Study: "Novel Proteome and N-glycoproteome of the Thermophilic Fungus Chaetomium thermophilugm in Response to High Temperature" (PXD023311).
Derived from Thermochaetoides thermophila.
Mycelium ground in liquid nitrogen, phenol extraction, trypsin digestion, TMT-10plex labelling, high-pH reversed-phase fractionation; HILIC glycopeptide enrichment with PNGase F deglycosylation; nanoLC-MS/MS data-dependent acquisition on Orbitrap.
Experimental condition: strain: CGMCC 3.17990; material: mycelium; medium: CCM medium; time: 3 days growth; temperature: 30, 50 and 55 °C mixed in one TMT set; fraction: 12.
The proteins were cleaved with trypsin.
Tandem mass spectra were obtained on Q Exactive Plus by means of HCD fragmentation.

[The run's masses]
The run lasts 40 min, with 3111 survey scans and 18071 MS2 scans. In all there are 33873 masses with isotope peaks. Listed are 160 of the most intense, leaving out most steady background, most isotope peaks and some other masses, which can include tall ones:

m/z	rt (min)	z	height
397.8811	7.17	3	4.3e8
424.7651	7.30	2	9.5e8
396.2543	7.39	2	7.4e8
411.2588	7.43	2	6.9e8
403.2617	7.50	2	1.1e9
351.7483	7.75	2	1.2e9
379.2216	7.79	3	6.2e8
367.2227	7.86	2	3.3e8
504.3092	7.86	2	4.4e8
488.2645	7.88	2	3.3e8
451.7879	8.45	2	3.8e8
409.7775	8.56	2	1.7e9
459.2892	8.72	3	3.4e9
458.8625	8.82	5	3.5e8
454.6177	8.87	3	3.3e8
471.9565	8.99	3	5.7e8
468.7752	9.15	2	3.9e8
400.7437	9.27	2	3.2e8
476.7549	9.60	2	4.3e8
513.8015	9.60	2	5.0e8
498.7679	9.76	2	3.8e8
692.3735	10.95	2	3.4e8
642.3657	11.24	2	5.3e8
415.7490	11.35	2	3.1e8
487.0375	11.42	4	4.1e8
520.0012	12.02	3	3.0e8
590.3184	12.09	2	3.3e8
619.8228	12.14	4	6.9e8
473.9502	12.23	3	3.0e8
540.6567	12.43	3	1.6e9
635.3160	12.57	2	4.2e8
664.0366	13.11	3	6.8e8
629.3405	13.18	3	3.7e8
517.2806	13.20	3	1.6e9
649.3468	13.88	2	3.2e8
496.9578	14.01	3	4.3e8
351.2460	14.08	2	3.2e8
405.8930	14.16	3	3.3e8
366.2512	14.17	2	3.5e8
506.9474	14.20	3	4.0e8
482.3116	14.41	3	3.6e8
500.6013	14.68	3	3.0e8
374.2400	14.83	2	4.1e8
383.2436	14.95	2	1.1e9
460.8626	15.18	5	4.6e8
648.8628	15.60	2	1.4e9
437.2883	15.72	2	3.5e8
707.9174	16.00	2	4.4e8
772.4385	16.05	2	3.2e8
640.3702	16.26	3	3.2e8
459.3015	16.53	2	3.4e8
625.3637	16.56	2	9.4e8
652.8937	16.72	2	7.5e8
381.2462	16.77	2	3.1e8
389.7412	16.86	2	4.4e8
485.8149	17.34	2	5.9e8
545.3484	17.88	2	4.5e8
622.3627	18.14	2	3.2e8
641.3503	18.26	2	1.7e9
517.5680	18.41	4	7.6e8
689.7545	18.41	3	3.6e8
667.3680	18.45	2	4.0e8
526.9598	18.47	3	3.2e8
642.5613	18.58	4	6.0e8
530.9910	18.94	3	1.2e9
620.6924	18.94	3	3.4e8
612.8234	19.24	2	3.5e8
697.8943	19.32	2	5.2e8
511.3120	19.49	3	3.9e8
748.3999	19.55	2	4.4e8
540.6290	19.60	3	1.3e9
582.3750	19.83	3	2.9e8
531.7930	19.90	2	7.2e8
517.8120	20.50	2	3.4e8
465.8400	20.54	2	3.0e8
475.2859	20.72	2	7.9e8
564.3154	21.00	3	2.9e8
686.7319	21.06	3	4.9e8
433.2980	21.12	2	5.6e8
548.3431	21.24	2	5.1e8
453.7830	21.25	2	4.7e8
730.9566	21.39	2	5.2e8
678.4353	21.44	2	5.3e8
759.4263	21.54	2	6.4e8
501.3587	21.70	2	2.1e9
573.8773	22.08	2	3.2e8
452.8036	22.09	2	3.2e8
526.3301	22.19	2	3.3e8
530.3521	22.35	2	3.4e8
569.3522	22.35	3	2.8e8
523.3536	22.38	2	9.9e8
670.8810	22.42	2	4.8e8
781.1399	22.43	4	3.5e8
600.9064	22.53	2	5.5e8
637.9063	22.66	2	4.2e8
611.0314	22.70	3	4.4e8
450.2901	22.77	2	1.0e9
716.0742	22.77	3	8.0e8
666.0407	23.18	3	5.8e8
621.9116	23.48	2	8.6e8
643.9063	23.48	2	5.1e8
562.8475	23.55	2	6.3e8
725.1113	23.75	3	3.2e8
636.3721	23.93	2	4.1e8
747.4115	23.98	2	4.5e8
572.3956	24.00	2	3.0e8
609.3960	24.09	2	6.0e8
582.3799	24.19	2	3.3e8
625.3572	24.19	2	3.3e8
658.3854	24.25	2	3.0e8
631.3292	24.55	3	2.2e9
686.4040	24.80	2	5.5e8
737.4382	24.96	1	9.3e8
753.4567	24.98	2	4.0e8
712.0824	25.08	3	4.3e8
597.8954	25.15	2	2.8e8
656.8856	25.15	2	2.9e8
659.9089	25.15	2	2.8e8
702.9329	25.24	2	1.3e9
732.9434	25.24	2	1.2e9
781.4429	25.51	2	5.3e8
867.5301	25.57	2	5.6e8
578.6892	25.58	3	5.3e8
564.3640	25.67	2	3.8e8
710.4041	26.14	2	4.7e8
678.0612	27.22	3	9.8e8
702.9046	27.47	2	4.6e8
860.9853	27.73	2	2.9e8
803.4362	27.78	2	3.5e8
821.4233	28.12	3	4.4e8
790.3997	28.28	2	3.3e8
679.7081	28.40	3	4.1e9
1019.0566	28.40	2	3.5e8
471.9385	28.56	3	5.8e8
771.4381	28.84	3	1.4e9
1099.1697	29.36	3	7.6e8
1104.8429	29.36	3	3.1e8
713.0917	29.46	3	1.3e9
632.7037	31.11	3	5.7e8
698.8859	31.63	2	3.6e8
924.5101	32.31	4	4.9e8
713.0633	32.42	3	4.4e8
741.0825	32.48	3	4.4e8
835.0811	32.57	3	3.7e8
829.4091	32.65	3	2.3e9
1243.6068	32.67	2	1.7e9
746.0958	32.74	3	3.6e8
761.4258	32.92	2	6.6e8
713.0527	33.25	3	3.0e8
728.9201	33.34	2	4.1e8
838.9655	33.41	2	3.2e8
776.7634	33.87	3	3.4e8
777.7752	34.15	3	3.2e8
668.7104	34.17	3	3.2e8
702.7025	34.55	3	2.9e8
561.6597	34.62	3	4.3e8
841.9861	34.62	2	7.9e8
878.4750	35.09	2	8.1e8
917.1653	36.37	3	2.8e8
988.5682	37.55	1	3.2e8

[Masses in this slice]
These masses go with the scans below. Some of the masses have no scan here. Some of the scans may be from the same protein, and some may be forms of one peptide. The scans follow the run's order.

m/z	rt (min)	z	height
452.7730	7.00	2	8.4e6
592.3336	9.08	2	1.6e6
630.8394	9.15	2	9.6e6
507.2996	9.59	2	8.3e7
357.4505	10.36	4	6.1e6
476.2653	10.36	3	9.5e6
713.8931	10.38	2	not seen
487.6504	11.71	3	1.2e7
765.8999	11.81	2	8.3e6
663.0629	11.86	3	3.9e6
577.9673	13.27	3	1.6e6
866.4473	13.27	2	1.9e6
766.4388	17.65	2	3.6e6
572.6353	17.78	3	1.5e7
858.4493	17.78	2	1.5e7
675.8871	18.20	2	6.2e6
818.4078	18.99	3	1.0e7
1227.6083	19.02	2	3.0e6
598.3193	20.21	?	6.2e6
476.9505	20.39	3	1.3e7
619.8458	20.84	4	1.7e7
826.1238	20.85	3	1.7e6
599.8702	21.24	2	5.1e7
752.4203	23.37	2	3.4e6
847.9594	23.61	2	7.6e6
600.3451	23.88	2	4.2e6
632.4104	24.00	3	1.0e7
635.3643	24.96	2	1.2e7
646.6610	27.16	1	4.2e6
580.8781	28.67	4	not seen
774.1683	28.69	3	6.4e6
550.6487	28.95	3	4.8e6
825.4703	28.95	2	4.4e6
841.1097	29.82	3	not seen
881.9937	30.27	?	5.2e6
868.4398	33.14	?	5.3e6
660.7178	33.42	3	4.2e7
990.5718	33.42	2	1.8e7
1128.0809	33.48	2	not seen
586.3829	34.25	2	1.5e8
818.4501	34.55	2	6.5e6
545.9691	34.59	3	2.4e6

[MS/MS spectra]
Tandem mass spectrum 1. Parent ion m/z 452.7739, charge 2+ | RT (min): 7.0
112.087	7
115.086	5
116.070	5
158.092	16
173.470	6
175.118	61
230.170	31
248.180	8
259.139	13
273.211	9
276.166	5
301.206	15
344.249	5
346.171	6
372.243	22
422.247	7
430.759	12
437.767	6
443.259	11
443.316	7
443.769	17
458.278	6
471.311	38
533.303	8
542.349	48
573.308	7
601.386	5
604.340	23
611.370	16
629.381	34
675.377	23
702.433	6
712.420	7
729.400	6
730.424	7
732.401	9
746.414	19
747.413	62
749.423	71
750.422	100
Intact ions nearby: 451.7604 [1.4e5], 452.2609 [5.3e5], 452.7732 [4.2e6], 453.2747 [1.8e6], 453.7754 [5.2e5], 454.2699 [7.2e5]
Proposed peptide: (tmt)-AAVASTR (near certain)
Source protein: Putative bifunctional purine biosynthetic protein (CTHT_0070180, G0SHI9, Chaetomium thermophilum)
Annotation: 175.118 -> y1, 276.166 -> y2, 533.303 -> y5, 604.340 -> y6, 301.206 -> b1, 372.243 -> b2, 471.311 -> b3, 542.349 -> b4, 629.381 -> b5, 730.424 -> b6, 158.092 -> y1-NH3, 259.139 -> y2-NH3, 346.171 -> y3-NH3, 611.370 -> b5-H2O, 712.420 -> b6-H2O, 273.211 -> a1, 344.249 -> a2, 443.316 -> a3, 601.386 -> a5, 702.433 -> a6, 443.769 -> precursor-H2O++, 112.087 -> Imm-R-NH3, 230.170 -> tag ion

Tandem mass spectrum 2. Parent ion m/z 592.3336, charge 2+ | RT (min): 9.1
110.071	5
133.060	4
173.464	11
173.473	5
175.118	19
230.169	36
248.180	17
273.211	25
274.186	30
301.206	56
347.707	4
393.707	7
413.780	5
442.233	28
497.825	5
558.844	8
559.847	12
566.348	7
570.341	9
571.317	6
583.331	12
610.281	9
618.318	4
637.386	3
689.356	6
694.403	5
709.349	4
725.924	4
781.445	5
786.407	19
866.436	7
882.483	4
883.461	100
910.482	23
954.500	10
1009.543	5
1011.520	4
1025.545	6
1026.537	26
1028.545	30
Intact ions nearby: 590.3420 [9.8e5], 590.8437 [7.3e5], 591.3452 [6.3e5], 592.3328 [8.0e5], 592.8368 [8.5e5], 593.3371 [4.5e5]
Proposed peptide: (tmt)-APPAAGSEVR (near certain)
Source protein: Replication factor C subunit 1 (CTHT_0013800, G0S1J3, Chaetomium thermophilum)
Annotation: 175.118 -> y1, 274.186 -> y2, 618.318 -> y6, 689.356 -> y7, 786.407 -> y8, 393.707 -> y8++, 883.461 -> y9, 442.233 -> y9++, 301.206 -> b1, 566.348 -> b4, 637.386 -> b5, 694.403 -> b6, 781.445 -> b7, 910.482 -> b8, 1009.543 -> b9, 866.436 -> y9-NH3, 273.211 -> a1, 882.483 -> a8, 583.331 -> precursor-H2O++, 230.169 -> tag ion

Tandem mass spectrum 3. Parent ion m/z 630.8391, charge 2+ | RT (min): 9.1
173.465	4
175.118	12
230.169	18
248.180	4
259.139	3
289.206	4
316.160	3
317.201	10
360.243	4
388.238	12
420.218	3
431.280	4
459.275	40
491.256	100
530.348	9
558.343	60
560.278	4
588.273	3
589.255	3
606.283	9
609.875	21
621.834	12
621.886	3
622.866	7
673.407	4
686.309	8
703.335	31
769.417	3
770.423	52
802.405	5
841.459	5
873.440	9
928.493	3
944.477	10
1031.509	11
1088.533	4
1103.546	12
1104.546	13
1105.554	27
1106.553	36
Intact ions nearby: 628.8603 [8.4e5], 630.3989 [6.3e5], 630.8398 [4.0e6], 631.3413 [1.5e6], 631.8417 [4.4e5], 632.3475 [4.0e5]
Proposed peptide: (tmt)-SAAVPN(deam)ASGTR (near certain)
Source protein: Chromatin modification-related protein EAF6 (CTHT_0056650, G0SCB7, Chaetomium thermophilum)
Annotation: 175.118 -> y1, 420.218 -> y4, 491.256 -> y5, 606.283 -> y6, 703.335 -> y7, 802.405 -> y8, 873.440 -> y9, 944.477 -> y10, 317.201 -> b1, 388.238 -> b2, 459.275 -> b3, 558.343 -> b4, 770.423 -> b6, 841.459 -> b7, 928.493 -> b8, 259.139 -> y2-NH3, 316.160 -> y3-NH3, 588.273 -> y6-H2O, 589.255 -> y6-NH3, 686.309 -> y7-NH3, 289.206 -> a1, 360.243 -> a2, 431.280 -> a3, 530.348 -> a4, 621.834 -> precursor-H2O++, 230.169 -> tag ion

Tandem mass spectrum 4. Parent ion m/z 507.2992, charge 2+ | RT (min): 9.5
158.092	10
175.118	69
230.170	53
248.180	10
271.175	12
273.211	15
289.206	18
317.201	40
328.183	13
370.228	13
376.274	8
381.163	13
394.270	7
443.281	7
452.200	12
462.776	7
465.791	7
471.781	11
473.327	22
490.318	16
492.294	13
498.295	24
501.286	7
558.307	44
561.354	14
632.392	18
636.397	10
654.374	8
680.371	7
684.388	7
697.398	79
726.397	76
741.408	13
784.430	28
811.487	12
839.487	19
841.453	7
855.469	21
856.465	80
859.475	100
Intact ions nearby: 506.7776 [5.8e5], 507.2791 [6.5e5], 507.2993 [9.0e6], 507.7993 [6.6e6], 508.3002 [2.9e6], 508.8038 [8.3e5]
Proposed peptide: (tmt)-SPSGPAIR (near certain)
Source protein: Putative bifunctional purine biosynthetic protein (CTHT_0070180, G0SHI9, Chaetomium thermophilum)
Annotation: 175.118 -> y1, 697.398 -> y7, 317.201 -> b1, 501.286 -> b3, 558.307 -> b4, 726.397 -> b6, 839.487 -> b7, 158.092 -> y1-NH3, 271.175 -> y2-NH3, 680.371 -> y7-NH3, 289.206 -> a1, 811.487 -> a7, 498.295 -> precursor-H2O++, 230.170 -> tag ion

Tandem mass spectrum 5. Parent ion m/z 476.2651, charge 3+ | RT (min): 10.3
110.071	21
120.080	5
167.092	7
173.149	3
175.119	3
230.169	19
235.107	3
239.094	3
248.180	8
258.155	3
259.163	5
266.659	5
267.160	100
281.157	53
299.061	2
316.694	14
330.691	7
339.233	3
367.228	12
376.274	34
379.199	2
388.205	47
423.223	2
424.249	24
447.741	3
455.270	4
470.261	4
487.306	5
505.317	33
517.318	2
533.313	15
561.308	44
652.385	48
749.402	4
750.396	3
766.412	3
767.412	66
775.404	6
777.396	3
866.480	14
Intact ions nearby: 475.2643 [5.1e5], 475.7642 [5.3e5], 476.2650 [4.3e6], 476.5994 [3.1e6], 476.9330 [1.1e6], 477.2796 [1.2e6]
Proposed peptide: (tmt)-HGHVDFEK(tmt) (near certain)
Source protein: Vacuolar protein sorting/targeting protein 10 (CTHT_0009300, G0S0A2, Chaetomium thermophilum)
Annotation: 376.274 -> y1, 505.317 -> y2, 652.385 -> y3, 767.412 -> y4, 866.480 -> y5, 367.228 -> b1, 424.249 -> b2, 561.308 -> b3, 281.157 -> b3++, 330.691 -> b4++, 775.404 -> b5, 388.205 -> b5++, 487.306 -> y2-H2O, 749.402 -> y4-H2O, 379.199 -> b5-H2O++, 339.233 -> a1, 533.313 -> a3, 470.261 -> precursor-H2O+++, 110.071 -> Imm-H, 120.080 -> Imm-F, 230.169 -> tag ion

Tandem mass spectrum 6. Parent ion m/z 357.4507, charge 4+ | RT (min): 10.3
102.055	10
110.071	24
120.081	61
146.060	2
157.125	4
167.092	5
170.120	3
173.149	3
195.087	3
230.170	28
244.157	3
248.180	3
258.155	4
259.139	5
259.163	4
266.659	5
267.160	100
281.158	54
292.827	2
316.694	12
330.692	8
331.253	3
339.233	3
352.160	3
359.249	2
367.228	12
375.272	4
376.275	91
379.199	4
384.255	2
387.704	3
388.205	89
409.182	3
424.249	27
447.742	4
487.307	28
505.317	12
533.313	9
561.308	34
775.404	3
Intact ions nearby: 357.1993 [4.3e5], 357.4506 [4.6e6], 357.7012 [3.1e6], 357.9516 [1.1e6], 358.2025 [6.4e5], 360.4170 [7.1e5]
Same neutral mass as scan 5, at another charge and at about the same time. The peaks in common include scan 5's b2, b3, b3++, b4++, b5, b5++, y1 and y2.
Proposed peptide: (tmt)-HGHVDFEK(tmt) (near certain)
Source protein: Vacuolar protein sorting/targeting protein 10 (CTHT_0009300, G0S0A2, Chaetomium thermophilum)
Annotation: 376.275 -> y1, 505.317 -> y2, 367.228 -> b1, 424.249 -> b2, 561.308 -> b3, 281.158 -> b3++, 330.692 -> b4++, 775.404 -> b5, 388.205 -> b5++, 259.139 -> b5+++, 359.249 -> y1-NH3, 487.307 -> y2-H2O, 244.157 -> y2-H2O++, 379.199 -> b5-H2O++, 339.233 -> a1, 533.313 -> a3, 167.092 -> int(GH-CO), 195.087 -> int(GH), 352.160 -> int(HVD), 409.182 -> int(GHVD), 102.055 -> Imm-E, 110.071 -> Imm-H, 120.081 -> Imm-F, 230.170 -> tag ion

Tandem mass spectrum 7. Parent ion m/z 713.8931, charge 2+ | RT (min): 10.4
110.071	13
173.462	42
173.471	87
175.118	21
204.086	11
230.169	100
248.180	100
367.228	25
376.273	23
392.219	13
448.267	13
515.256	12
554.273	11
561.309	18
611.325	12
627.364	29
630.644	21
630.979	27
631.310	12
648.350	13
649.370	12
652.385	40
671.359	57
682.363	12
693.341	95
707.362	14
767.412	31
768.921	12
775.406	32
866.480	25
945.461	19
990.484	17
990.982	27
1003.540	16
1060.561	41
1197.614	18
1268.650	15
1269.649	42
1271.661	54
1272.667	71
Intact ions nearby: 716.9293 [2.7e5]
The same neutral mass as scan 5, in a different charge state and at about the same time. Shared peaks include scan 5's b1, b3, b5, y1, y3, y4 and y5.
Proposed peptide: (tmt)-HGHVDFEK(tmt) (near certain)
Source protein: Vacuolar protein sorting/targeting protein 10 (CTHT_0009300, G0S0A2, Chaetomium thermophilum)
Annotation: 376.273 -> y1, 652.385 -> y3, 767.412 -> y4, 866.480 -> y5, 1003.540 -> y6, 1060.561 -> y7, 367.228 -> b1, 561.309 -> b3, 775.406 -> b5, 110.071 -> Imm-H, 230.169 -> tag ion

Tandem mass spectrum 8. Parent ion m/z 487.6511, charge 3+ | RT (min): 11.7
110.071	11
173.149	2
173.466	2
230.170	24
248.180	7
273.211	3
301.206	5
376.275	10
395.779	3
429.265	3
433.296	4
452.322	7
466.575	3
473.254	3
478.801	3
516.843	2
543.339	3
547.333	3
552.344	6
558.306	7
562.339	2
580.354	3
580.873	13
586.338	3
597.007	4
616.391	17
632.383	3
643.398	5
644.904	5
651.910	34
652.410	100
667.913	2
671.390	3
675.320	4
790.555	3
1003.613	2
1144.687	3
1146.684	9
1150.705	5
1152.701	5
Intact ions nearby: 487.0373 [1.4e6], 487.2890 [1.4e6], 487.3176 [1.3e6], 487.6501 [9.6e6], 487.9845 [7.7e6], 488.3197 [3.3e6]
Proposed peptide: (tmt)-AGAEIGK(tmt)K(tmt) (near certain)
Source protein: Putative proteasome regulatory protein (CTHT_0008900, G0S065, Chaetomium thermophilum)
Annotation: 376.275 -> y1, 790.555 -> y3, 395.779 -> y3++, 452.322 -> y4++, 516.843 -> y5++, 580.873 -> y7++, 301.206 -> b1, 429.265 -> b3, 558.306 -> b4, 671.390 -> b5, 543.339 -> b7++, 273.211 -> a1, 643.398 -> a5, 230.170 -> tag ion

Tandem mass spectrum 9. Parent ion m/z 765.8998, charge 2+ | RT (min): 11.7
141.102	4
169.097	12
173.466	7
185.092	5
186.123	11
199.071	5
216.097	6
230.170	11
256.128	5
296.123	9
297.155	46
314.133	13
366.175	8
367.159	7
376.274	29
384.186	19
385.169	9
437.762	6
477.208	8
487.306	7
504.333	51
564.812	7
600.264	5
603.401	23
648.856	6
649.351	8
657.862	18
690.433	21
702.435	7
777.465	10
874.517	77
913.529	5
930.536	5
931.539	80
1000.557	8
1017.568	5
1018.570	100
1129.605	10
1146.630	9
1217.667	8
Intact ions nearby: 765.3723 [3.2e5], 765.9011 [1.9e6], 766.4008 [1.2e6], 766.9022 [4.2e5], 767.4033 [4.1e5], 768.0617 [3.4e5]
Proposed peptide: (ac)-SSPAQSGPSSVQK(tmt) (near certain)
Source protein: Uncharacterized protein (CTHT_0034390, G0S669, Chaetomium thermophilum)
Annotation: 376.274 -> y1, 504.333 -> y2, 603.401 -> y3, 690.433 -> y4, 777.465 -> y5, 874.517 -> y6, 437.762 -> y6++, 931.539 -> y7, 1018.570 -> y8, 1146.630 -> y9, 1217.667 -> y10, 657.862 -> y11++, 314.133 -> b3, 385.169 -> b4, 600.264 -> b6, 487.306 -> y2-NH3, 913.529 -> y7-H2O, 1000.557 -> y8-H2O, 1129.605 -> y9-NH3, 564.812 -> y9-H2O++, 648.856 -> y11-H2O++, 649.351 -> y11-NH3++, 199.071 -> b2-H2O, 296.123 -> b3-H2O, 367.159 -> b4-H2O, 141.102 -> int(PA-CO), 169.097 -> int(PA), 185.092 -> int(SP), 216.097 -> int(QS), 256.128 -> int(SPA), 297.155 -> int(PAQ), 384.186 -> int(SPAQ), 230.170 -> tag ion

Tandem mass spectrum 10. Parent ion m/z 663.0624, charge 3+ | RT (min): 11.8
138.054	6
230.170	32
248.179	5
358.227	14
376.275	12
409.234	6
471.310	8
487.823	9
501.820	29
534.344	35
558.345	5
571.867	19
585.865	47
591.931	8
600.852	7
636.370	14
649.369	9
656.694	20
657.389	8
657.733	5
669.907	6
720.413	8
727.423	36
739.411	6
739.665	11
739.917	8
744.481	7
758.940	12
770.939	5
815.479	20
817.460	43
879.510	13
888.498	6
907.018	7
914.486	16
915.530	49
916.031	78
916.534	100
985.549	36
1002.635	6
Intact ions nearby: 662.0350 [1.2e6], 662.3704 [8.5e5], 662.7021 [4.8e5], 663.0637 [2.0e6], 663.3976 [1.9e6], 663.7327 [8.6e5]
Proposed peptide: (tmt)-QLSSK(tmt)PAPADSAK(tmt) (near certain)
Source protein: Uncharacterized protein (CTHT_0034390, G0S669, Chaetomium thermophilum)
Annotation: 376.275 -> y1, 534.344 -> y3, 649.369 -> y4, 720.413 -> y5, 817.460 -> y6, 409.234 -> y6++, 888.498 -> y7, 985.549 -> y8, 758.940 -> y11++, 815.479 -> y12++, 358.227 -> b1, 471.310 -> b2, 558.345 -> b3, 1002.635 -> b5, 501.820 -> b5++, 585.865 -> b7++, 669.907 -> b9++, 727.423 -> b10++, 770.939 -> b11++, 657.389 -> precursor-NH3+++, 230.170 -> tag ion

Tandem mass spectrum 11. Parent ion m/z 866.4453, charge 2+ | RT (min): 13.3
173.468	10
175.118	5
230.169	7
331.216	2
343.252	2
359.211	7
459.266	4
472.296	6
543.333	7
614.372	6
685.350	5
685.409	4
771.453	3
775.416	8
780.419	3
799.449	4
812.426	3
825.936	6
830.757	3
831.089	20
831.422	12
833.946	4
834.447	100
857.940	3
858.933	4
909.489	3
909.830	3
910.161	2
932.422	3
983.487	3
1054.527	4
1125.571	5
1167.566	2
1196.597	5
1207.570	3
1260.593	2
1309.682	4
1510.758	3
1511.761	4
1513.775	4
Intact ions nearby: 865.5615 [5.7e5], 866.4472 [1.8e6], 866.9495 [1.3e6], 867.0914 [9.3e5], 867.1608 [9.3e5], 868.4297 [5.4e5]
Proposed peptide: (tmt)-ELAAANM(ox)TPEAAAAR (near certain)
Source protein: Elongation factor G, mitochondrial (MEF1, G0SBX5, Chaetomium thermophilum)
Annotation: 175.118 -> y1, 459.266 -> y5, 1260.593 -> y13, 359.211 -> b1, 472.296 -> b2, 543.333 -> b3, 614.372 -> b4, 685.409 -> b5, 799.449 -> b6, 983.487 -> y10-CH4SO, 1054.527 -> y11-CH4SO, 1196.597 -> y13-CH4SO, 1309.682 -> y14-CH4SO, 331.216 -> a1, 771.453 -> a6, 834.447 -> precursor-CH4SO++, 857.940 -> precursor-NH3++, 230.169 -> tag ion

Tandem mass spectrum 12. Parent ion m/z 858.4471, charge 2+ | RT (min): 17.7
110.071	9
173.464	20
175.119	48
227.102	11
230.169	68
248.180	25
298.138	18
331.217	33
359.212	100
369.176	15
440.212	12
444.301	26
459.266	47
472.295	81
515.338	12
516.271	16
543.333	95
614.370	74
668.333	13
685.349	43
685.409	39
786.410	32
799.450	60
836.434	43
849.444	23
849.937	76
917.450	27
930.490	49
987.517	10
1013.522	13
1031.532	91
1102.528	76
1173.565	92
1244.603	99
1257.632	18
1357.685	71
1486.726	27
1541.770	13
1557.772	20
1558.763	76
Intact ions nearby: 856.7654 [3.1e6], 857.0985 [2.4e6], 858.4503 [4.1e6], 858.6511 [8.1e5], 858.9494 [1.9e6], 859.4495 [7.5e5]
Against scan 11, this peptide measures about 16.00 Da lighter. The peaks in common include scan 11's b1, b2, b3, b4, b5, b6, y1 and y5. Shifted by that mass: scan 11's y13 to 1244.603.
Proposed peptide: (tmt)-ELAAANMTPEAAAAR (near certain)
Source protein: Elongation factor G, mitochondrial (MEF1, G0SBX5, Chaetomium thermophilum)
Annotation: 175.119 -> y1, 459.266 -> y5, 786.410 -> y8, 917.450 -> y9, 1102.528 -> y11, 1173.565 -> y12, 1244.603 -> y13, 1357.685 -> y14, 359.212 -> b1, 472.295 -> b2, 543.333 -> b3, 614.370 -> b4, 685.409 -> b5, 799.450 -> b6, 930.490 -> b7, 1031.532 -> b8, 1257.632 -> b10, 1541.770 -> b14, 668.333 -> y7-NH3, 1013.522 -> b8-H2O, 331.217 -> a1, 444.301 -> a2, 515.338 -> a3, 849.444 -> precursor-H2O++, 849.937 -> precursor-NH3++, 227.102 -> int(PE), 298.138 -> int(PEA), 369.176 -> int(PEAA), 440.212 -> int(PEAAA), 230.169 -> tag ion

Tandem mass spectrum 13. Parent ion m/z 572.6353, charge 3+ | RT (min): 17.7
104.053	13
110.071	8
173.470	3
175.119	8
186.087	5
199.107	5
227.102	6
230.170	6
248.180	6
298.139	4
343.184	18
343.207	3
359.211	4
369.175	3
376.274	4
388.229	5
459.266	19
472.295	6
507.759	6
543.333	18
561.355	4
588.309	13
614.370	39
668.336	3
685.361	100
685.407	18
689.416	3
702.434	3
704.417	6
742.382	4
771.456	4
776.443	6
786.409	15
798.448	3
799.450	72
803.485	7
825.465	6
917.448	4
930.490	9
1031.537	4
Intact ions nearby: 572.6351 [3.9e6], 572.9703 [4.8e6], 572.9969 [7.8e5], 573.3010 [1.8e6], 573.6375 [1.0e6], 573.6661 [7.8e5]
Same neutral mass as scan 12, at another charge and at about the same time. The peaks in common include scan 12's b5, b6, b7, b8, y1, y5, y8 and y9.
Proposed peptide: (tmt)-ELAAANMTPEAAAAR (near certain)
Source protein: Elongation factor G, mitochondrial (MEF1, G0SBX5, Chaetomium thermophilum)
Annotation: 175.119 -> y1, 388.229 -> y4, 459.266 -> y5, 588.309 -> y6, 685.361 -> y7, 343.184 -> y7++, 786.409 -> y8, 917.448 -> y9, 359.211 -> b1, 472.295 -> b2, 543.333 -> b3, 614.370 -> b4, 685.407 -> b5, 799.450 -> b6, 930.490 -> b7, 1031.537 -> b8, 668.336 -> y7-NH3, 771.456 -> a6, 186.087 -> int(AN), 199.107 -> int(TP), 227.102 -> int(PE), 298.139 -> int(PEA), 369.175 -> int(PEAA), 104.053 -> Imm-M, 230.170 -> tag ion
Probable second peptide in the scan: (tmt)-VVEFVHSQGQK(tmt) (3+), giving 376.274 -> y1, 561.355 -> y3, 689.416 -> y4, 704.417 -> b4, 776.443 -> y5, 803.485 -> b5

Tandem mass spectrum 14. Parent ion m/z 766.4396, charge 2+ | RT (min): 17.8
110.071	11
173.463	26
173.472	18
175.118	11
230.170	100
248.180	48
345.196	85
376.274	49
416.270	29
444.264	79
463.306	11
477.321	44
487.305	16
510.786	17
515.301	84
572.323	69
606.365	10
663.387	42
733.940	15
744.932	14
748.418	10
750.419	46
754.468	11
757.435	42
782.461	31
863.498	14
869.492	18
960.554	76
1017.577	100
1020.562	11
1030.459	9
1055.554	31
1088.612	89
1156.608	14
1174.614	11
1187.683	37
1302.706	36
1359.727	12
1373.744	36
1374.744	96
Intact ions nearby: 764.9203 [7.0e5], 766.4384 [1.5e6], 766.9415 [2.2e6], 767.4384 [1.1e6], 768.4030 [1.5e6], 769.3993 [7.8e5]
Proposed peptide: (tmt)-DVAGPLSGETK(tmt) (near certain)
Source protein: Exocyst complex protein EXO70 (CTHT_0034090, G0S641, Chaetomium thermophilum)
Annotation: 376.274 -> y1, 477.321 -> y2, 606.365 -> y3, 663.387 -> y4, 750.419 -> y5, 863.498 -> y6, 960.554 -> y7, 1017.577 -> y8, 1088.612 -> y9, 1187.683 -> y10, 345.196 -> b1, 444.264 -> b2, 515.301 -> b3, 572.323 -> b4, 782.461 -> b6, 869.492 -> b7, 1055.554 -> b9, 1156.608 -> b10, 416.270 -> a2, 487.305 -> a3, 754.468 -> a6, 757.435 -> precursor-H2O++, 230.170 -> tag ion

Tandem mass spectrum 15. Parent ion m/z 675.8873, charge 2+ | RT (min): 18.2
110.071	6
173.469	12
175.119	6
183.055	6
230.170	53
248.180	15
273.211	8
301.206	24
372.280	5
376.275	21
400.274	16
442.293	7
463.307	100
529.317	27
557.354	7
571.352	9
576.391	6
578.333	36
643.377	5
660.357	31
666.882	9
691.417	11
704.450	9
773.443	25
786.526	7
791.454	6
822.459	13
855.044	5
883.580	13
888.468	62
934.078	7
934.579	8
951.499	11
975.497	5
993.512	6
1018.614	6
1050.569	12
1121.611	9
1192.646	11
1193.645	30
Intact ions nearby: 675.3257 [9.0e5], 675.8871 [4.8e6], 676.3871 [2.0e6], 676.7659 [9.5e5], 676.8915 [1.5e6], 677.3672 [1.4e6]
Proposed peptide: (tmt)-AVEMIN(deam)SK(tmt) (near certain)
Source protein: Elongation factor G, mitochondrial (MEF1, G0SBX5, Chaetomium thermophilum)
Annotation: 376.275 -> y1, 463.307 -> y2, 578.333 -> y3, 691.417 -> y4, 822.459 -> y5, 951.499 -> y6, 1050.569 -> y7, 301.206 -> b1, 400.274 -> b2, 529.317 -> b3, 660.357 -> b4, 773.443 -> b5, 888.468 -> b6, 975.497 -> b7, 273.211 -> a1, 372.280 -> a2, 666.882 -> precursor-H2O++, 230.170 -> tag ion

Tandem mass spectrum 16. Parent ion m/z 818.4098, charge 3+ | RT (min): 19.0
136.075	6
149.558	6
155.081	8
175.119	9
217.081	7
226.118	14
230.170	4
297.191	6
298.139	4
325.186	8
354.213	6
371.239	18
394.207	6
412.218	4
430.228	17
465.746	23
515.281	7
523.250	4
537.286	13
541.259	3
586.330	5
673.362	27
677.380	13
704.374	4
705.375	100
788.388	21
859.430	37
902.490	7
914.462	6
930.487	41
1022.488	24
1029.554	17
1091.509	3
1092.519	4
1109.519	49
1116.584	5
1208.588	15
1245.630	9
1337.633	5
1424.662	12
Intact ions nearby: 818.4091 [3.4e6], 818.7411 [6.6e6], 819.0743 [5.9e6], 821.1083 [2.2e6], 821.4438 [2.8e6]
Proposed peptide: (tmt)-YGSPAPGAVSEVSYADSSQPVR (near certain)
Source protein: MARVEL domain-containing protein (CTHT_0029210, G0S833, Chaetomium thermophilum)
Annotation: 175.119 -> y1, 371.239 -> y3, 586.330 -> y5, 673.362 -> y6, 788.388 -> y7, 859.430 -> y8, 1022.488 -> y9, 1109.519 -> y10, 1208.588 -> y11, 1337.633 -> y12, 1424.662 -> y13, 537.286 -> b3, 705.375 -> b5, 930.487 -> b8, 1029.554 -> b9, 1116.584 -> b10, 1245.630 -> b11, 354.213 -> y3-NH3, 1091.509 -> y10-H2O, 677.380 -> a5, 902.490 -> a8, 155.081 -> int(PG), 217.081 -> int(SE), 226.118 -> int(QP), 325.186 -> int(QPV), 394.207 -> int(PAPGA), 412.218 -> int(SQPV), 541.259 -> int(PGAVSE), 136.075 -> Imm-Y, 230.170 -> tag ion, 1092.519 -> y10-H2O isotope

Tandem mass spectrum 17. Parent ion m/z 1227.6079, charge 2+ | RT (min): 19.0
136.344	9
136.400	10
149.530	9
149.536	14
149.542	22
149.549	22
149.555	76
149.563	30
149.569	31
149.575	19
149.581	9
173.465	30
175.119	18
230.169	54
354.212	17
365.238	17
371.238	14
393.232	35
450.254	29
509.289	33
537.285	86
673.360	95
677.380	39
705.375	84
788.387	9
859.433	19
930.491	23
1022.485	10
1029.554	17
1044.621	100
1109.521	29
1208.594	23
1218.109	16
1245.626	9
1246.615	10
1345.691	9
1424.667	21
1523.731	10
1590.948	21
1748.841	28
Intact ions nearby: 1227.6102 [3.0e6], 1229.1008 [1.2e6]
Proposed peptide: (tmt)-YGSPAPGAVSEVSYADSSQPVR picked at isotope +1 (near certain)
Source protein: MARVEL domain-containing protein (CTHT_0029210, G0S833, Chaetomium thermophilum)
Annotation: 175.119 -> y1, 371.238 -> y3, 673.360 -> y6, 788.387 -> y7, 859.433 -> y8, 1022.485 -> y9, 1109.521 -> y10, 1208.594 -> y11, 1424.667 -> y13, 1523.731 -> y14, 1748.841 -> y17, 393.232 -> b1, 450.254 -> b2, 537.285 -> b3, 705.375 -> b5, 930.491 -> b8, 1029.554 -> b9, 1245.626 -> b11, 354.212 -> y3-NH3, 365.238 -> a1, 509.289 -> a3, 677.380 -> a5, 1218.109 -> precursor-H2O++, 230.169 -> tag ion

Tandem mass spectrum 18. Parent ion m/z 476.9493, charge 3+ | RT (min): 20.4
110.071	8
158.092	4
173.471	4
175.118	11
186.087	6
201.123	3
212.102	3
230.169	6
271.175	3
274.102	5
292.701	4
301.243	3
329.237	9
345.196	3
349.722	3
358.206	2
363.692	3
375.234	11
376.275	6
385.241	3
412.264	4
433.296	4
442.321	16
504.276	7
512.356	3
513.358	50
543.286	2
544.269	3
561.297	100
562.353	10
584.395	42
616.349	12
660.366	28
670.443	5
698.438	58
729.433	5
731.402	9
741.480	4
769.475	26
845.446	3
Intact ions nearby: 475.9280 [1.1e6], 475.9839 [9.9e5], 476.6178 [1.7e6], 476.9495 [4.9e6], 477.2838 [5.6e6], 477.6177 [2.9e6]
Proposed peptide: (tmt)-VIAANAVGESLR (near certain)
Source protein: Putative bifunctional purine biosynthetic protein (CTHT_0070180, G0SHI9, Chaetomium thermophilum)
Annotation: 175.118 -> y1, 375.234 -> y3, 504.276 -> y4, 561.297 -> y5, 660.366 -> y6, 731.402 -> y7, 845.446 -> y8, 329.237 -> b1, 442.321 -> b2, 513.358 -> b3, 584.395 -> b4, 698.438 -> b5, 769.475 -> b6, 158.092 -> y1-NH3, 271.175 -> y2-NH3, 358.206 -> y3-NH3, 543.286 -> y5-H2O, 544.269 -> y5-NH3, 301.243 -> a1, 670.443 -> a5, 741.480 -> a6, 186.087 -> int(AN), 201.123 -> int(SL), 274.102 -> int(GES), 230.169 -> tag ion

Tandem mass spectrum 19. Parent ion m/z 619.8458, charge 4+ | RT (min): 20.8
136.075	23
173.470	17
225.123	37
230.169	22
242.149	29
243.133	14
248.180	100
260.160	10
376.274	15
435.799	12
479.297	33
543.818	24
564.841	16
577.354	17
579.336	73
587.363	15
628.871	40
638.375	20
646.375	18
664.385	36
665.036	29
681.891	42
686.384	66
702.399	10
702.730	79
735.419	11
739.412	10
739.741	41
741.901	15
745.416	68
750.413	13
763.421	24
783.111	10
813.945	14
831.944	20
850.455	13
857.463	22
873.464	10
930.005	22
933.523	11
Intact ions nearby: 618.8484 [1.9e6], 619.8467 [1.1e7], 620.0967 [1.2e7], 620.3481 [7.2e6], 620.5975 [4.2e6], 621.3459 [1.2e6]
Proposed peptide: (tmt)-ALYSVSTYSFEEHK(tmt)K(tmt) (near certain)
Source protein: Chromatin modification-related protein EAF6 (CTHT_0056650, G0SCB7, Chaetomium thermophilum)
Annotation: 376.274 -> y1, 435.799 -> y3++, 564.841 -> y5++, 638.375 -> y6++, 681.891 -> y7++, 763.421 -> y8++, 813.945 -> y9++, 857.463 -> y10++, 577.354 -> b3, 664.385 -> b4, 646.375 -> b4-H2O, 933.523 -> b7-H2O, 136.075 -> Imm-Y, 230.169 -> tag ion

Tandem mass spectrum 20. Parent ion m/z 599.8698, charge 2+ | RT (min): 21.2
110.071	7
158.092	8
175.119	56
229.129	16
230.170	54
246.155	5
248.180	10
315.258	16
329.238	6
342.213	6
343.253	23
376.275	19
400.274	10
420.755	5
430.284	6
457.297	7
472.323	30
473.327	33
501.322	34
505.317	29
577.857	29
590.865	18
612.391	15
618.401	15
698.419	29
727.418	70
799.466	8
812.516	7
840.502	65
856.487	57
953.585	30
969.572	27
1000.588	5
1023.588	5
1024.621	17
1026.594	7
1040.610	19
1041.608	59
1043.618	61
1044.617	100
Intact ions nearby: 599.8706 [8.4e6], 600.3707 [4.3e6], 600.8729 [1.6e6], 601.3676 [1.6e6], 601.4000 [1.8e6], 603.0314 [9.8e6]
Proposed peptide: (tmt)-LGTPELIAR (near certain)
Source protein: Putative bifunctional purine biosynthetic protein (CTHT_0070180, G0SHI9, Chaetomium thermophilum)
Annotation: 175.119 -> y1, 246.155 -> y2, 472.323 -> y4, 698.419 -> y6, 799.466 -> y7, 856.487 -> y8, 343.253 -> b1, 400.274 -> b2, 501.322 -> b3, 727.418 -> b5, 840.502 -> b6, 953.585 -> b7, 1024.621 -> b8, 158.092 -> y1-NH3, 229.129 -> y2-NH3, 342.213 -> y3-NH3, 315.258 -> a1, 473.327 -> a3, 590.865 -> precursor-H2O++, 230.170 -> tag ion

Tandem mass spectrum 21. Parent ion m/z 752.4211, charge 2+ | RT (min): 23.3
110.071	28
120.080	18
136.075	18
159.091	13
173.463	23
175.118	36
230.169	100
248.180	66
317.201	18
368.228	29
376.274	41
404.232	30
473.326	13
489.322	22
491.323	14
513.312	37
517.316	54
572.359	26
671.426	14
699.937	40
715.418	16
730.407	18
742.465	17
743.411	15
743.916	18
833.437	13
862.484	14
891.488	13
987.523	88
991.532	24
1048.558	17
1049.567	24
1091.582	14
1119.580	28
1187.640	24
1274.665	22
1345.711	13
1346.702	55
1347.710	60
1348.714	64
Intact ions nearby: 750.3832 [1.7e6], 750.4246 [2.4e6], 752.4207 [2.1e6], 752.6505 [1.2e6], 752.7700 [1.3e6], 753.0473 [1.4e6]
Proposed peptide: (tmt)-SSLPTFEGAPLR (near certain)
Source protein: Putative leucine-rich protein (CTHT_0044910, G0S984, Chaetomium thermophilum)
Annotation: 175.118 -> y1, 513.312 -> y5, 987.523 -> y9, 1187.640 -> y11, 317.201 -> b1, 404.232 -> b2, 517.316 -> b3, 715.418 -> b5, 862.484 -> b6, 991.532 -> b7, 1048.558 -> b8, 1119.580 -> b9, 368.228 -> y3-NH3, 489.322 -> a3, 743.411 -> precursor-H2O++, 120.080 -> Imm-F, 230.169 -> tag ion, 743.916 -> precursor-H2O++ isotope

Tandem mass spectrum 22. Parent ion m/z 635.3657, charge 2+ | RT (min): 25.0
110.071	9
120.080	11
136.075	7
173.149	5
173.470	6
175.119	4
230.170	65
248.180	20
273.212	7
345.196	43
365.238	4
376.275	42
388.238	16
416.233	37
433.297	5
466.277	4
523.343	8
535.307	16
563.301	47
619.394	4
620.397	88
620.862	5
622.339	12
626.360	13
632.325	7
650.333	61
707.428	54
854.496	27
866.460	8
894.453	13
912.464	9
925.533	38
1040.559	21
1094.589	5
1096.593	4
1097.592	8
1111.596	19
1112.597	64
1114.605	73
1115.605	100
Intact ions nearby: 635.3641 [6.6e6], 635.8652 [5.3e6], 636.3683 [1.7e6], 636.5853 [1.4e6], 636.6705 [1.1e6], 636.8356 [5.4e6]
Proposed peptide: (tmt)-DAFSPFK(tmt) (near certain)
Source protein: Vacuolar protein sorting/targeting protein 10 (CTHT_0009300, G0S0A2, Chaetomium thermophilum)
Annotation: 376.275 -> y1, 523.343 -> y2, 620.397 -> y3, 707.428 -> y4, 854.496 -> y5, 925.533 -> y6, 345.196 -> b1, 416.233 -> b2, 563.301 -> b3, 650.333 -> b4, 894.453 -> b6, 632.325 -> b4-H2O, 388.238 -> a2, 535.307 -> a3, 622.339 -> a4, 866.460 -> a6, 626.360 -> precursor-H2O++, 120.080 -> Imm-F, 230.170 -> tag ion

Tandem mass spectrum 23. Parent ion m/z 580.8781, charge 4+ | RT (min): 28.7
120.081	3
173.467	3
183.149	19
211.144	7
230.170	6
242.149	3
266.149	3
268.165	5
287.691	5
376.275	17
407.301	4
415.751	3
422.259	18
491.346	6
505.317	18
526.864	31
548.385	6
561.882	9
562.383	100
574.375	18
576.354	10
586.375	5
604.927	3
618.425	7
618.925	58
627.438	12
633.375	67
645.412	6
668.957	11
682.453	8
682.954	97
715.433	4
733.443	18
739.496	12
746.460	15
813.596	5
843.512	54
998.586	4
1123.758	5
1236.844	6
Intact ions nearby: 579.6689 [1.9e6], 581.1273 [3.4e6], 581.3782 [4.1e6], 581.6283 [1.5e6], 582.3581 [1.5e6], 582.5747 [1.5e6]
Proposed peptide: (tmt)-LK(tmt)IPAAAIQIPIGAEK(tmt) (near certain)
Source protein: Elongation factor G, mitochondrial (MEF1, G0SBX5, Chaetomium thermophilum)
Annotation: 376.275 -> y1, 505.317 -> y2, 576.354 -> y3, 633.375 -> y4, 746.460 -> y5, 843.512 -> y6, 422.259 -> y6++, 813.596 -> b3, 407.301 -> b3++, 491.346 -> b5++, 526.864 -> b6++, 1123.758 -> b7, 562.383 -> b7++, 1236.844 -> b8, 618.925 -> b8++, 682.954 -> b9++, 739.496 -> b10++, 183.149 -> int(IP-CO), 211.144 -> int(IP), 242.149 -> int(IQ), 268.165 -> int(PIG), 230.170 -> tag ion
Probable second peptide in the scan: (tmt)-GVLSFPPAVAPTK(tmt) (3+), giving 574.375 -> y3, 586.375 -> b4, 645.412 -> y4, 733.443 -> b5, 998.586 -> b8

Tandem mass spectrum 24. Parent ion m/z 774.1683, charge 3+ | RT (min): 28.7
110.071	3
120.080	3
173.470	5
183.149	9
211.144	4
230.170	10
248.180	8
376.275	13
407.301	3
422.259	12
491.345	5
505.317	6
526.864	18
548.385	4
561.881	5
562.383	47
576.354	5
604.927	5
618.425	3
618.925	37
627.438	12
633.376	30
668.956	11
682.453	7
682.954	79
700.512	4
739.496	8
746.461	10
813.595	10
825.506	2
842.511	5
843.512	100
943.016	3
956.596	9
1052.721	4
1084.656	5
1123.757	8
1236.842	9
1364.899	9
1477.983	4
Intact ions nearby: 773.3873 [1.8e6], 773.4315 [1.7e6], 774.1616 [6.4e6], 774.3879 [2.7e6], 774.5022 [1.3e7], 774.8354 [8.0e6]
Same neutral mass as scan 23, in a different charge state and at about the same time. The peaks in common include that scan's b10++, y1, y2, y3, y4, y5, y6 and y6++.
Proposed peptide: (tmt)-LK(tmt)IPAAAIQIPIGAEK(tmt) (near certain)
Source protein: Elongation factor G, mitochondrial (MEF1, G0SBX5, Chaetomium thermophilum)
Annotation: 376.275 -> y1, 505.317 -> y2, 576.354 -> y3, 633.376 -> y4, 746.461 -> y5, 843.512 -> y6, 422.259 -> y6++, 956.596 -> y7, 1084.656 -> y8, 700.512 -> b2, 813.595 -> b3, 407.301 -> b3++, 491.345 -> b5++, 1052.721 -> b6, 526.864 -> b6++, 1123.757 -> b7, 562.383 -> b7++, 1236.842 -> b8, 618.925 -> b8++, 1364.899 -> b9, 682.954 -> b9++, 1477.983 -> b10, 739.496 -> b10++, 825.506 -> y6-H2O, 183.149 -> int(IP-CO), 211.144 -> int(IP), 230.170 -> tag ion

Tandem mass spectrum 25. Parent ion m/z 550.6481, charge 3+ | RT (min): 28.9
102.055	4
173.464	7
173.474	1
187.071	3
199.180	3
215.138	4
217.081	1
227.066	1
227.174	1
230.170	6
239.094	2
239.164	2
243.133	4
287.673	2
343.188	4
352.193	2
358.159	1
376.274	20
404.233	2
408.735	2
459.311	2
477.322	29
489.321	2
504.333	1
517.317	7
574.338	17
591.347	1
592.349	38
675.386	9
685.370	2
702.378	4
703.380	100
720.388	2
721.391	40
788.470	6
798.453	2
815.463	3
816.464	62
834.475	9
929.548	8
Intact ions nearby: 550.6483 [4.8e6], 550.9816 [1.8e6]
Proposed peptide: (tmt)-SSLGELLEDTK(tmt) (near certain)
Source protein: Exocyst complex protein EXO70 (CTHT_0034090, G0S641, Chaetomium thermophilum)
Annotation: 376.274 -> y1, 477.322 -> y2, 239.164 -> y2++, 592.349 -> y3, 721.391 -> y4, 834.475 -> y5, 404.233 -> b2, 517.317 -> b3, 574.338 -> b4, 703.380 -> b5, 816.464 -> b6, 929.548 -> b7, 459.311 -> y2-H2O, 287.673 -> y3-H2O++, 352.193 -> y4-H2O++, 408.735 -> y5-H2O++, 685.370 -> b5-H2O, 798.453 -> b6-H2O, 489.321 -> a3, 675.386 -> a5, 788.470 -> a6, 187.071 -> int(GE), 199.180 -> int(LL-CO), 215.138 -> int(EL-CO), 217.081 -> int(DT), 227.174 -> int(LL), 243.133 -> int(EL), 358.159 -> int(LED), 102.055 -> Imm-E, 230.170 -> tag ion

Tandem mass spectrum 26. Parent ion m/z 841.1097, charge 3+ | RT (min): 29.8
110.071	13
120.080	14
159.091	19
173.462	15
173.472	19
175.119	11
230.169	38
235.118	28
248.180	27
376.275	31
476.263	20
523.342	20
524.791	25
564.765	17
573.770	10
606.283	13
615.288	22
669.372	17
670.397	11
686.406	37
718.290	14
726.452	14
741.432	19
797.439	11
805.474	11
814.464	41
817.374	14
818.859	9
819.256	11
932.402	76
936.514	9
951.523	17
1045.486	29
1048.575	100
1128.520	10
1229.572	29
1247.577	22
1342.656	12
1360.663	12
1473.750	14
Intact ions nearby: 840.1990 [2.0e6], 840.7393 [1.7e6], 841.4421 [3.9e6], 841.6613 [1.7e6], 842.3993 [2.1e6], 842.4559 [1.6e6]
Proposed peptide: (tmt)-ELDDDDITTIIPHQYFK(tmt) (near certain)
Source protein: Vacuolar protein sorting/targeting protein 10 (CTHT_0009300, G0S0A2, Chaetomium thermophilum)
Annotation: 376.275 -> y1, 523.342 -> y2, 686.406 -> y3, 814.464 -> y4, 951.523 -> y5, 476.263 -> y5++, 1048.575 -> y6, 524.791 -> y6++, 817.374 -> b5, 932.402 -> b6, 1045.486 -> b7, 1247.577 -> b9, 1360.663 -> b10, 1473.750 -> b11, 669.372 -> y3-NH3, 797.439 -> y4-NH3, 1128.520 -> b8-H2O, 1229.572 -> b9-H2O, 1342.656 -> b10-H2O, 235.118 -> int(PH), 110.071 -> Imm-H, 120.080 -> Imm-F, 230.169 -> tag ion

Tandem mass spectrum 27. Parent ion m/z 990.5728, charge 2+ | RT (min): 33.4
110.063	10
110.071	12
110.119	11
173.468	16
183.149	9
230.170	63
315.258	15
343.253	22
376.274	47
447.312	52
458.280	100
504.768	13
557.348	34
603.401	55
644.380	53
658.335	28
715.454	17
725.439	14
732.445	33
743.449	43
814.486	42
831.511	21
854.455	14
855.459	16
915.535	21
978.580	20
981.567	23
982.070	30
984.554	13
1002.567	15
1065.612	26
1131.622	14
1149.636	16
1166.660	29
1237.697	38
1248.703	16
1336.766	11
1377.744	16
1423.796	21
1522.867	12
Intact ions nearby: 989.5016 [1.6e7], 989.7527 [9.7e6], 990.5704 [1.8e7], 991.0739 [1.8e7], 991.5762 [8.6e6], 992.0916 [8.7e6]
Proposed peptide: (tmt)-LDVSVATSFVEGVAK(tmt) (near certain)
Source protein: Putative bifunctional purine biosynthetic protein (CTHT_0070180, G0SHI9, Chaetomium thermophilum)
Annotation: 376.274 -> y1, 447.312 -> y2, 603.401 -> y4, 732.445 -> y5, 831.511 -> y6, 978.580 -> y7, 1065.612 -> y8, 1166.660 -> y9, 1237.697 -> y10, 1336.766 -> y11, 1423.796 -> y12, 1522.867 -> y13, 343.253 -> b1, 458.280 -> b2, 557.348 -> b3, 644.380 -> b4, 743.449 -> b5, 814.486 -> b6, 915.535 -> b7, 1002.567 -> b8, 1149.636 -> b9, 1248.703 -> b10, 1377.744 -> b11, 725.439 -> b5-H2O, 984.554 -> b8-H2O, 1131.622 -> b9-H2O, 315.258 -> a1, 715.454 -> a5, 981.567 -> precursor-H2O++, 230.170 -> tag ion, 982.070 -> precursor-H2O++ isotope

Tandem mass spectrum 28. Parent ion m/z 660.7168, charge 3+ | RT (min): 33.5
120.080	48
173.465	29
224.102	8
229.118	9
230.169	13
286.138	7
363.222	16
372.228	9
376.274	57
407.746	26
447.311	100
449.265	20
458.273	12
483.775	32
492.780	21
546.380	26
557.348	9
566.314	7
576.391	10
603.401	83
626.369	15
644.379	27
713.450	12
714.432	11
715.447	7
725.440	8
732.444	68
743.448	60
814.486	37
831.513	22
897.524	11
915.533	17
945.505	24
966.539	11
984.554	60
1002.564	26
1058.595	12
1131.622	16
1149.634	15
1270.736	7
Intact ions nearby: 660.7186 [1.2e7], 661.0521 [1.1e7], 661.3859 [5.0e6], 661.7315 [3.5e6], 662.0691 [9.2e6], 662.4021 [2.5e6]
Same neutral mass as scan 27, in a different charge state and at about the same time. Recurring here: that scan's b7, b8, b9, y1, y2, y4, y5 and y6.
Proposed peptide: (tmt)-LDVSVATSFVEGVAK(tmt) (near certain)
Source protein: Putative bifunctional purine biosynthetic protein (CTHT_0070180, G0SHI9, Chaetomium thermophilum)
Annotation: 376.274 -> y1, 447.311 -> y2, 546.380 -> y3, 603.401 -> y4, 732.444 -> y5, 831.513 -> y6, 557.348 -> b3, 644.379 -> b4, 743.448 -> b5, 814.486 -> b6, 915.533 -> b7, 1002.564 -> b8, 1149.634 -> b9, 714.432 -> y5-H2O, 407.746 -> y6-NH3++, 626.369 -> b4-H2O, 725.440 -> b5-H2O, 897.524 -> b7-H2O, 984.554 -> b8-H2O, 1131.622 -> b9-H2O, 229.118 -> int(VE), 286.138 -> int(VEG), 120.080 -> Imm-F, 230.169 -> tag ion

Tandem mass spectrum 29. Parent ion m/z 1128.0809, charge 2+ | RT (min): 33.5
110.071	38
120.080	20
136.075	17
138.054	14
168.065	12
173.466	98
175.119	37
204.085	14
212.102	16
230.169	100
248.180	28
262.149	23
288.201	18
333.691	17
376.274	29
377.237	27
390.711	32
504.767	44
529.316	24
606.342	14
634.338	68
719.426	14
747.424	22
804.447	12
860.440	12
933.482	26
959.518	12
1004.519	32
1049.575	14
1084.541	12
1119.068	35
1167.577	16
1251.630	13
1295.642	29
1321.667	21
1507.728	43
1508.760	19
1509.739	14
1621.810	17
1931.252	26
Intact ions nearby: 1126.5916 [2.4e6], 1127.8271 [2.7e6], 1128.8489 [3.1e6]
Proposed peptide: (tmt)-FQEIGEAYQVLSNEELR picked at isotope +1 (near certain)
Source protein: J domain-containing protein (CTHT_0047810, G0SAU4, Chaetomium thermophilum)
Annotation: 175.119 -> y1, 288.201 -> y2, 860.440 -> y7, 959.518 -> y8, 1321.667 -> y11, 1507.728 -> y13, 377.237 -> b1, 634.338 -> b3, 747.424 -> b4, 804.447 -> b5, 933.482 -> b6, 1004.519 -> b7, 1167.577 -> b8, 1295.642 -> b9, 606.342 -> a3, 719.426 -> a4, 1119.068 -> precursor-NH3++, 120.080 -> Imm-F, 136.075 -> Imm-Y, 230.169 -> tag ion

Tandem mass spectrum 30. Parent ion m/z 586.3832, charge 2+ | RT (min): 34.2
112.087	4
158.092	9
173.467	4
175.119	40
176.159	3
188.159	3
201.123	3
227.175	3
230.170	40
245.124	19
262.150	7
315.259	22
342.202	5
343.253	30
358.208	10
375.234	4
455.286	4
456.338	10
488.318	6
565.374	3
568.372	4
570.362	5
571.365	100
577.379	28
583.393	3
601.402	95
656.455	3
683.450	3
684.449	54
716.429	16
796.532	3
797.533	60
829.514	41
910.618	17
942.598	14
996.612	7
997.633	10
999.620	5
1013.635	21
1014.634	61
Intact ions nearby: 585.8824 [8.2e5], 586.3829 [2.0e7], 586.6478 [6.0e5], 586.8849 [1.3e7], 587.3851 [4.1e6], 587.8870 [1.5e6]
Proposed peptide: (tmt)-IIDILLSR (near certain)
Source protein: Putative proteasome regulatory protein (CTHT_0008900, G0S065, Chaetomium thermophilum)
Annotation: 175.119 -> y1, 262.150 -> y2, 375.234 -> y3, 488.318 -> y4, 601.402 -> y5, 716.429 -> y6, 829.514 -> y7, 343.253 -> b1, 456.338 -> b2, 571.365 -> b3, 684.449 -> b4, 797.533 -> b5, 910.618 -> b6, 158.092 -> y1-NH3, 245.124 -> y2-NH3, 358.208 -> y3-NH3, 583.393 -> y5-H2O, 315.259 -> a1, 656.455 -> a4, 577.379 -> precursor-H2O++, 201.123 -> int(LS), 227.175 -> int(IL), 342.202 -> int(IDI), 455.286 -> int(IDIL), 112.087 -> Imm-R-NH3, 230.170 -> tag ion

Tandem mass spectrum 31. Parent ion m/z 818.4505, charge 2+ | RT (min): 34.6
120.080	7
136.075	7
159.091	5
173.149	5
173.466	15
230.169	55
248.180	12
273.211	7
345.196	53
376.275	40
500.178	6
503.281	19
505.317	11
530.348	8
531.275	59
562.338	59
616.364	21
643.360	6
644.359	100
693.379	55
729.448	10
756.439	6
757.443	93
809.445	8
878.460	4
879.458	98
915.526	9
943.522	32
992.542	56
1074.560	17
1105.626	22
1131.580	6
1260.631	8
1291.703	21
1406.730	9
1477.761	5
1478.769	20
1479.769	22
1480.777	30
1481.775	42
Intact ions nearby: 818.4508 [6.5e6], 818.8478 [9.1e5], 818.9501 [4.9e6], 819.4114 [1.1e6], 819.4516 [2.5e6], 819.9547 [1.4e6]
Proposed peptide: (tmt)-DWLIWMGEK(tmt) (near certain)
Source protein: Vacuolar protein sorting/targeting protein 10 (CTHT_0009300, G0S0A2, Chaetomium thermophilum)
Annotation: 376.275 -> y1, 505.317 -> y2, 562.338 -> y3, 693.379 -> y4, 879.458 -> y5, 992.542 -> y6, 1105.626 -> y7, 1291.703 -> y8, 345.196 -> b1, 531.275 -> b2, 644.359 -> b3, 757.443 -> b4, 943.522 -> b5, 1074.560 -> b6, 1131.580 -> b7, 1260.631 -> b8, 503.281 -> a2, 616.364 -> a3, 729.448 -> a4, 915.526 -> a5, 809.445 -> precursor-H2O++, 159.091 -> Imm-W, 230.169 -> tag ion

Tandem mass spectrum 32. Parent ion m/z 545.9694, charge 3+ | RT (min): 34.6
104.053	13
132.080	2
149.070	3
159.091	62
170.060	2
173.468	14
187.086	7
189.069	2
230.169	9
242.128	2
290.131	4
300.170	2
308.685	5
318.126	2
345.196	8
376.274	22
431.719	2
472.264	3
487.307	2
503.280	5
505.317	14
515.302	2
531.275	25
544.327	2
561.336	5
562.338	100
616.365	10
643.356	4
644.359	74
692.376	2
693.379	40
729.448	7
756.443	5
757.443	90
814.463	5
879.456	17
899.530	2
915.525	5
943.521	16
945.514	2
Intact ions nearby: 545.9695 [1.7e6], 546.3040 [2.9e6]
The same neutral mass as scan 31, in a different charge state and at about the same time. The peaks in common include that scan's b3, b4, b5, y1, y2, y3, y4 and y5.
Proposed peptide: (tmt)-DWLIWMGEK(tmt) (near certain)
Source protein: Vacuolar protein sorting/targeting protein 10 (CTHT_0009300, G0S0A2, Chaetomium thermophilum)
Annotation: 376.274 -> y1, 505.317 -> y2, 562.338 -> y3, 693.379 -> y4, 879.456 -> y5, 345.196 -> b1, 531.275 -> b2, 644.359 -> b3, 757.443 -> b4, 943.521 -> b5, 487.307 -> y2-H2O, 544.327 -> y3-H2O, 431.719 -> y5-NH3++, 503.280 -> a2, 616.365 -> a3, 729.448 -> a4, 915.525 -> a5, 189.069 -> int(MG), 290.131 -> int(WM-CO), 300.170 -> int(WL), 318.126 -> int(WM), 104.053 -> Imm-M, 159.091 -> Imm-W, 230.169 -> tag ion

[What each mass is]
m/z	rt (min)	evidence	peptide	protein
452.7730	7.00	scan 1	(tmt)-AAVASTR	Putative bifunctional purine biosynthetic protein (G0SHI9)
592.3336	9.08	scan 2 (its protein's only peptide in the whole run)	(tmt)-APPAAGSEVR	Replication factor C subunit 1 (G0S1J3) (rests on one peptide)
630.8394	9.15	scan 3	(tmt)-SAAVPN(deam)ASGTR	Chromatin modification-related protein EAF6 (G0SCB7)
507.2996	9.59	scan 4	(tmt)-SPSGPAIR	Putative bifunctional purine biosynthetic protein (G0SHI9)
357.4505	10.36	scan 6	(tmt)-HGHVDFEK(tmt)	Vacuolar protein sorting/targeting protein 10 (G0S0A2)
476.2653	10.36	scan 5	(tmt)-HGHVDFEK(tmt)	Vacuolar protein sorting/targeting protein 10 (G0S0A2)
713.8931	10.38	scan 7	(tmt)-HGHVDFEK(tmt)	Vacuolar protein sorting/targeting protein 10 (G0S0A2)
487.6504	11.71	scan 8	(tmt)-AGAEIGK(tmt)K(tmt)	Putative proteasome regulatory protein (G0S065)
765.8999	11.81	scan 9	(ac)-SSPAQSGPSSVQK(tmt)	Uncharacterized protein (G0S669)
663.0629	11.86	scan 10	(tmt)-QLSSK(tmt)PAPADSAK(tmt)	Uncharacterized protein (G0S669)
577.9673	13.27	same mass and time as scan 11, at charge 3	(tmt)-ELAAANM(ox)TPEAAAAR	MEF1
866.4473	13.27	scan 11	(tmt)-ELAAANM(ox)TPEAAAAR	MEF1
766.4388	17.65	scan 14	(tmt)-DVAGPLSGETK(tmt)	Exocyst complex protein EXO70 (G0S641)
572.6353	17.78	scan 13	(tmt)-ELAAANMTPEAAAAR	MEF1
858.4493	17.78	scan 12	(tmt)-ELAAANMTPEAAAAR	MEF1
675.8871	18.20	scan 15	(tmt)-AVEMIN(deam)SK(tmt)	MEF1
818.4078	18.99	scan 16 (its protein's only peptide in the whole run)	(tmt)-YGSPAPGAVSEVSYADSSQPVR	MARVEL domain-containing protein (G0S833) (rests on one peptide)
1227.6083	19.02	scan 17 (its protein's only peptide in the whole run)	(tmt)-YGSPAPGAVSEVSYADSSQPVR picked at isotope +1	MARVEL domain-containing protein (G0S833) (rests on one peptide)
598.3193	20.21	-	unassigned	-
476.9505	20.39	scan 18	(tmt)-VIAANAVGESLR	Putative bifunctional purine biosynthetic protein (G0SHI9)
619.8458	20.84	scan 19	(tmt)-ALYSVSTYSFEEHK(tmt)K(tmt)	Chromatin modification-related protein EAF6 (G0SCB7)
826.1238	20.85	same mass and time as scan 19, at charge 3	(tmt)-ALYSVSTYSFEEHK(tmt)K(tmt)	Chromatin modification-related protein EAF6 (G0SCB7)
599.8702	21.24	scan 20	(tmt)-LGTPELIAR	Putative bifunctional purine biosynthetic protein (G0SHI9)
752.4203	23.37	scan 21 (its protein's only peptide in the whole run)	(tmt)-SSLPTFEGAPLR	Putative leucine-rich protein (G0S984) (rests on one peptide)
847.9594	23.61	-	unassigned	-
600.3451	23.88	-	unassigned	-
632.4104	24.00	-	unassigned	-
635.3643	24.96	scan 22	(tmt)-DAFSPFK(tmt)	Vacuolar protein sorting/targeting protein 10 (G0S0A2)
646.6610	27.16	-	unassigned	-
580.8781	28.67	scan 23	(tmt)-LK(tmt)IPAAAIQIPIGAEK(tmt)	MEF1
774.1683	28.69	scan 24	(tmt)-LK(tmt)IPAAAIQIPIGAEK(tmt)	MEF1
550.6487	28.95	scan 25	(tmt)-SSLGELLEDTK(tmt)	Exocyst complex protein EXO70 (G0S641)
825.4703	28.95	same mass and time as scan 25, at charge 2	(tmt)-SSLGELLEDTK(tmt)	Exocyst complex protein EXO70 (G0S641)
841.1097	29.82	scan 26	(tmt)-ELDDDDITTIIPHQYFK(tmt)	Vacuolar protein sorting/targeting protein 10 (G0S0A2)
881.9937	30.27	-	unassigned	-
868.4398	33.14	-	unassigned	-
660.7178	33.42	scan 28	(tmt)-LDVSVATSFVEGVAK(tmt)	Putative bifunctional purine biosynthetic protein (G0SHI9)
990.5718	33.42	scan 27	(tmt)-LDVSVATSFVEGVAK(tmt)	Putative bifunctional purine biosynthetic protein (G0SHI9)
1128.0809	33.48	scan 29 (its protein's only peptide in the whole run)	(tmt)-FQEIGEAYQVLSNEELR picked at isotope +1	J domain-containing protein (G0SAU4) (rests on one peptide)
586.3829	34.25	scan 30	(tmt)-IIDILLSR	Putative proteasome regulatory protein (G0S065)
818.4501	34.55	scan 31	(tmt)-DWLIWMGEK(tmt)	Vacuolar protein sorting/targeting protein 10 (G0S0A2)
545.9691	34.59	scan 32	(tmt)-DWLIWMGEK(tmt)	Vacuolar protein sorting/targeting protein 10 (G0S0A2)

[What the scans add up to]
- Scans 1, 4, 18, 20, 27 and 28: 5 peptides of Putative bifunctional purine biosynthetic protein (CTHT_0070180, G0SHI9, Chaetomium thermophilum). These scans cover residues 241-249, 386-397, 456-462, 544-558 and 672-679 of its 786 residues.
- Scans 3 and 19: 2 peptides of Chromatin modification-related protein EAF6 (CTHT_0056650, G0SCB7, Chaetomium thermophilum). These scans cover residues 217-242 of its 908 residues.
- Scans 5, 6, 7, 22, 26, 31 and 32: 4 peptides of Vacuolar protein sorting/targeting protein 10 (CTHT_0009300, G0S0A2, Chaetomium thermophilum). These scans cover residues 206-212, 351-358, 760-776 and 825-833 of its 1528 residues.
- Scans 8 and 30: 2 peptides of Putative proteasome regulatory protein (CTHT_0008900, G0S065, Chaetomium thermophilum). These scans cover residues 91-98 and 200-207 of its 238 residues.
- Scans 9 and 10: 2 peptides of Uncharacterized protein (CTHT_0034390, G0S669, Chaetomium thermophilum). These scans cover residues 2-14 and 38-50 of its 318 residues.
- Scans 11, 12, 13, 15, 23 and 24: 3 peptides of Elongation factor G, mitochondrial (MEF1, G0SBX5, Chaetomium thermophilum). These scans cover residues 571-585 and 741-764 of its 1292 residues.
- Scans 14 and 25: 2 peptides of Exocyst complex protein EXO70 (CTHT_0034090, G0S641, Chaetomium thermophilum). These scans cover residues 53-63 and 357-367 of its 648 residues.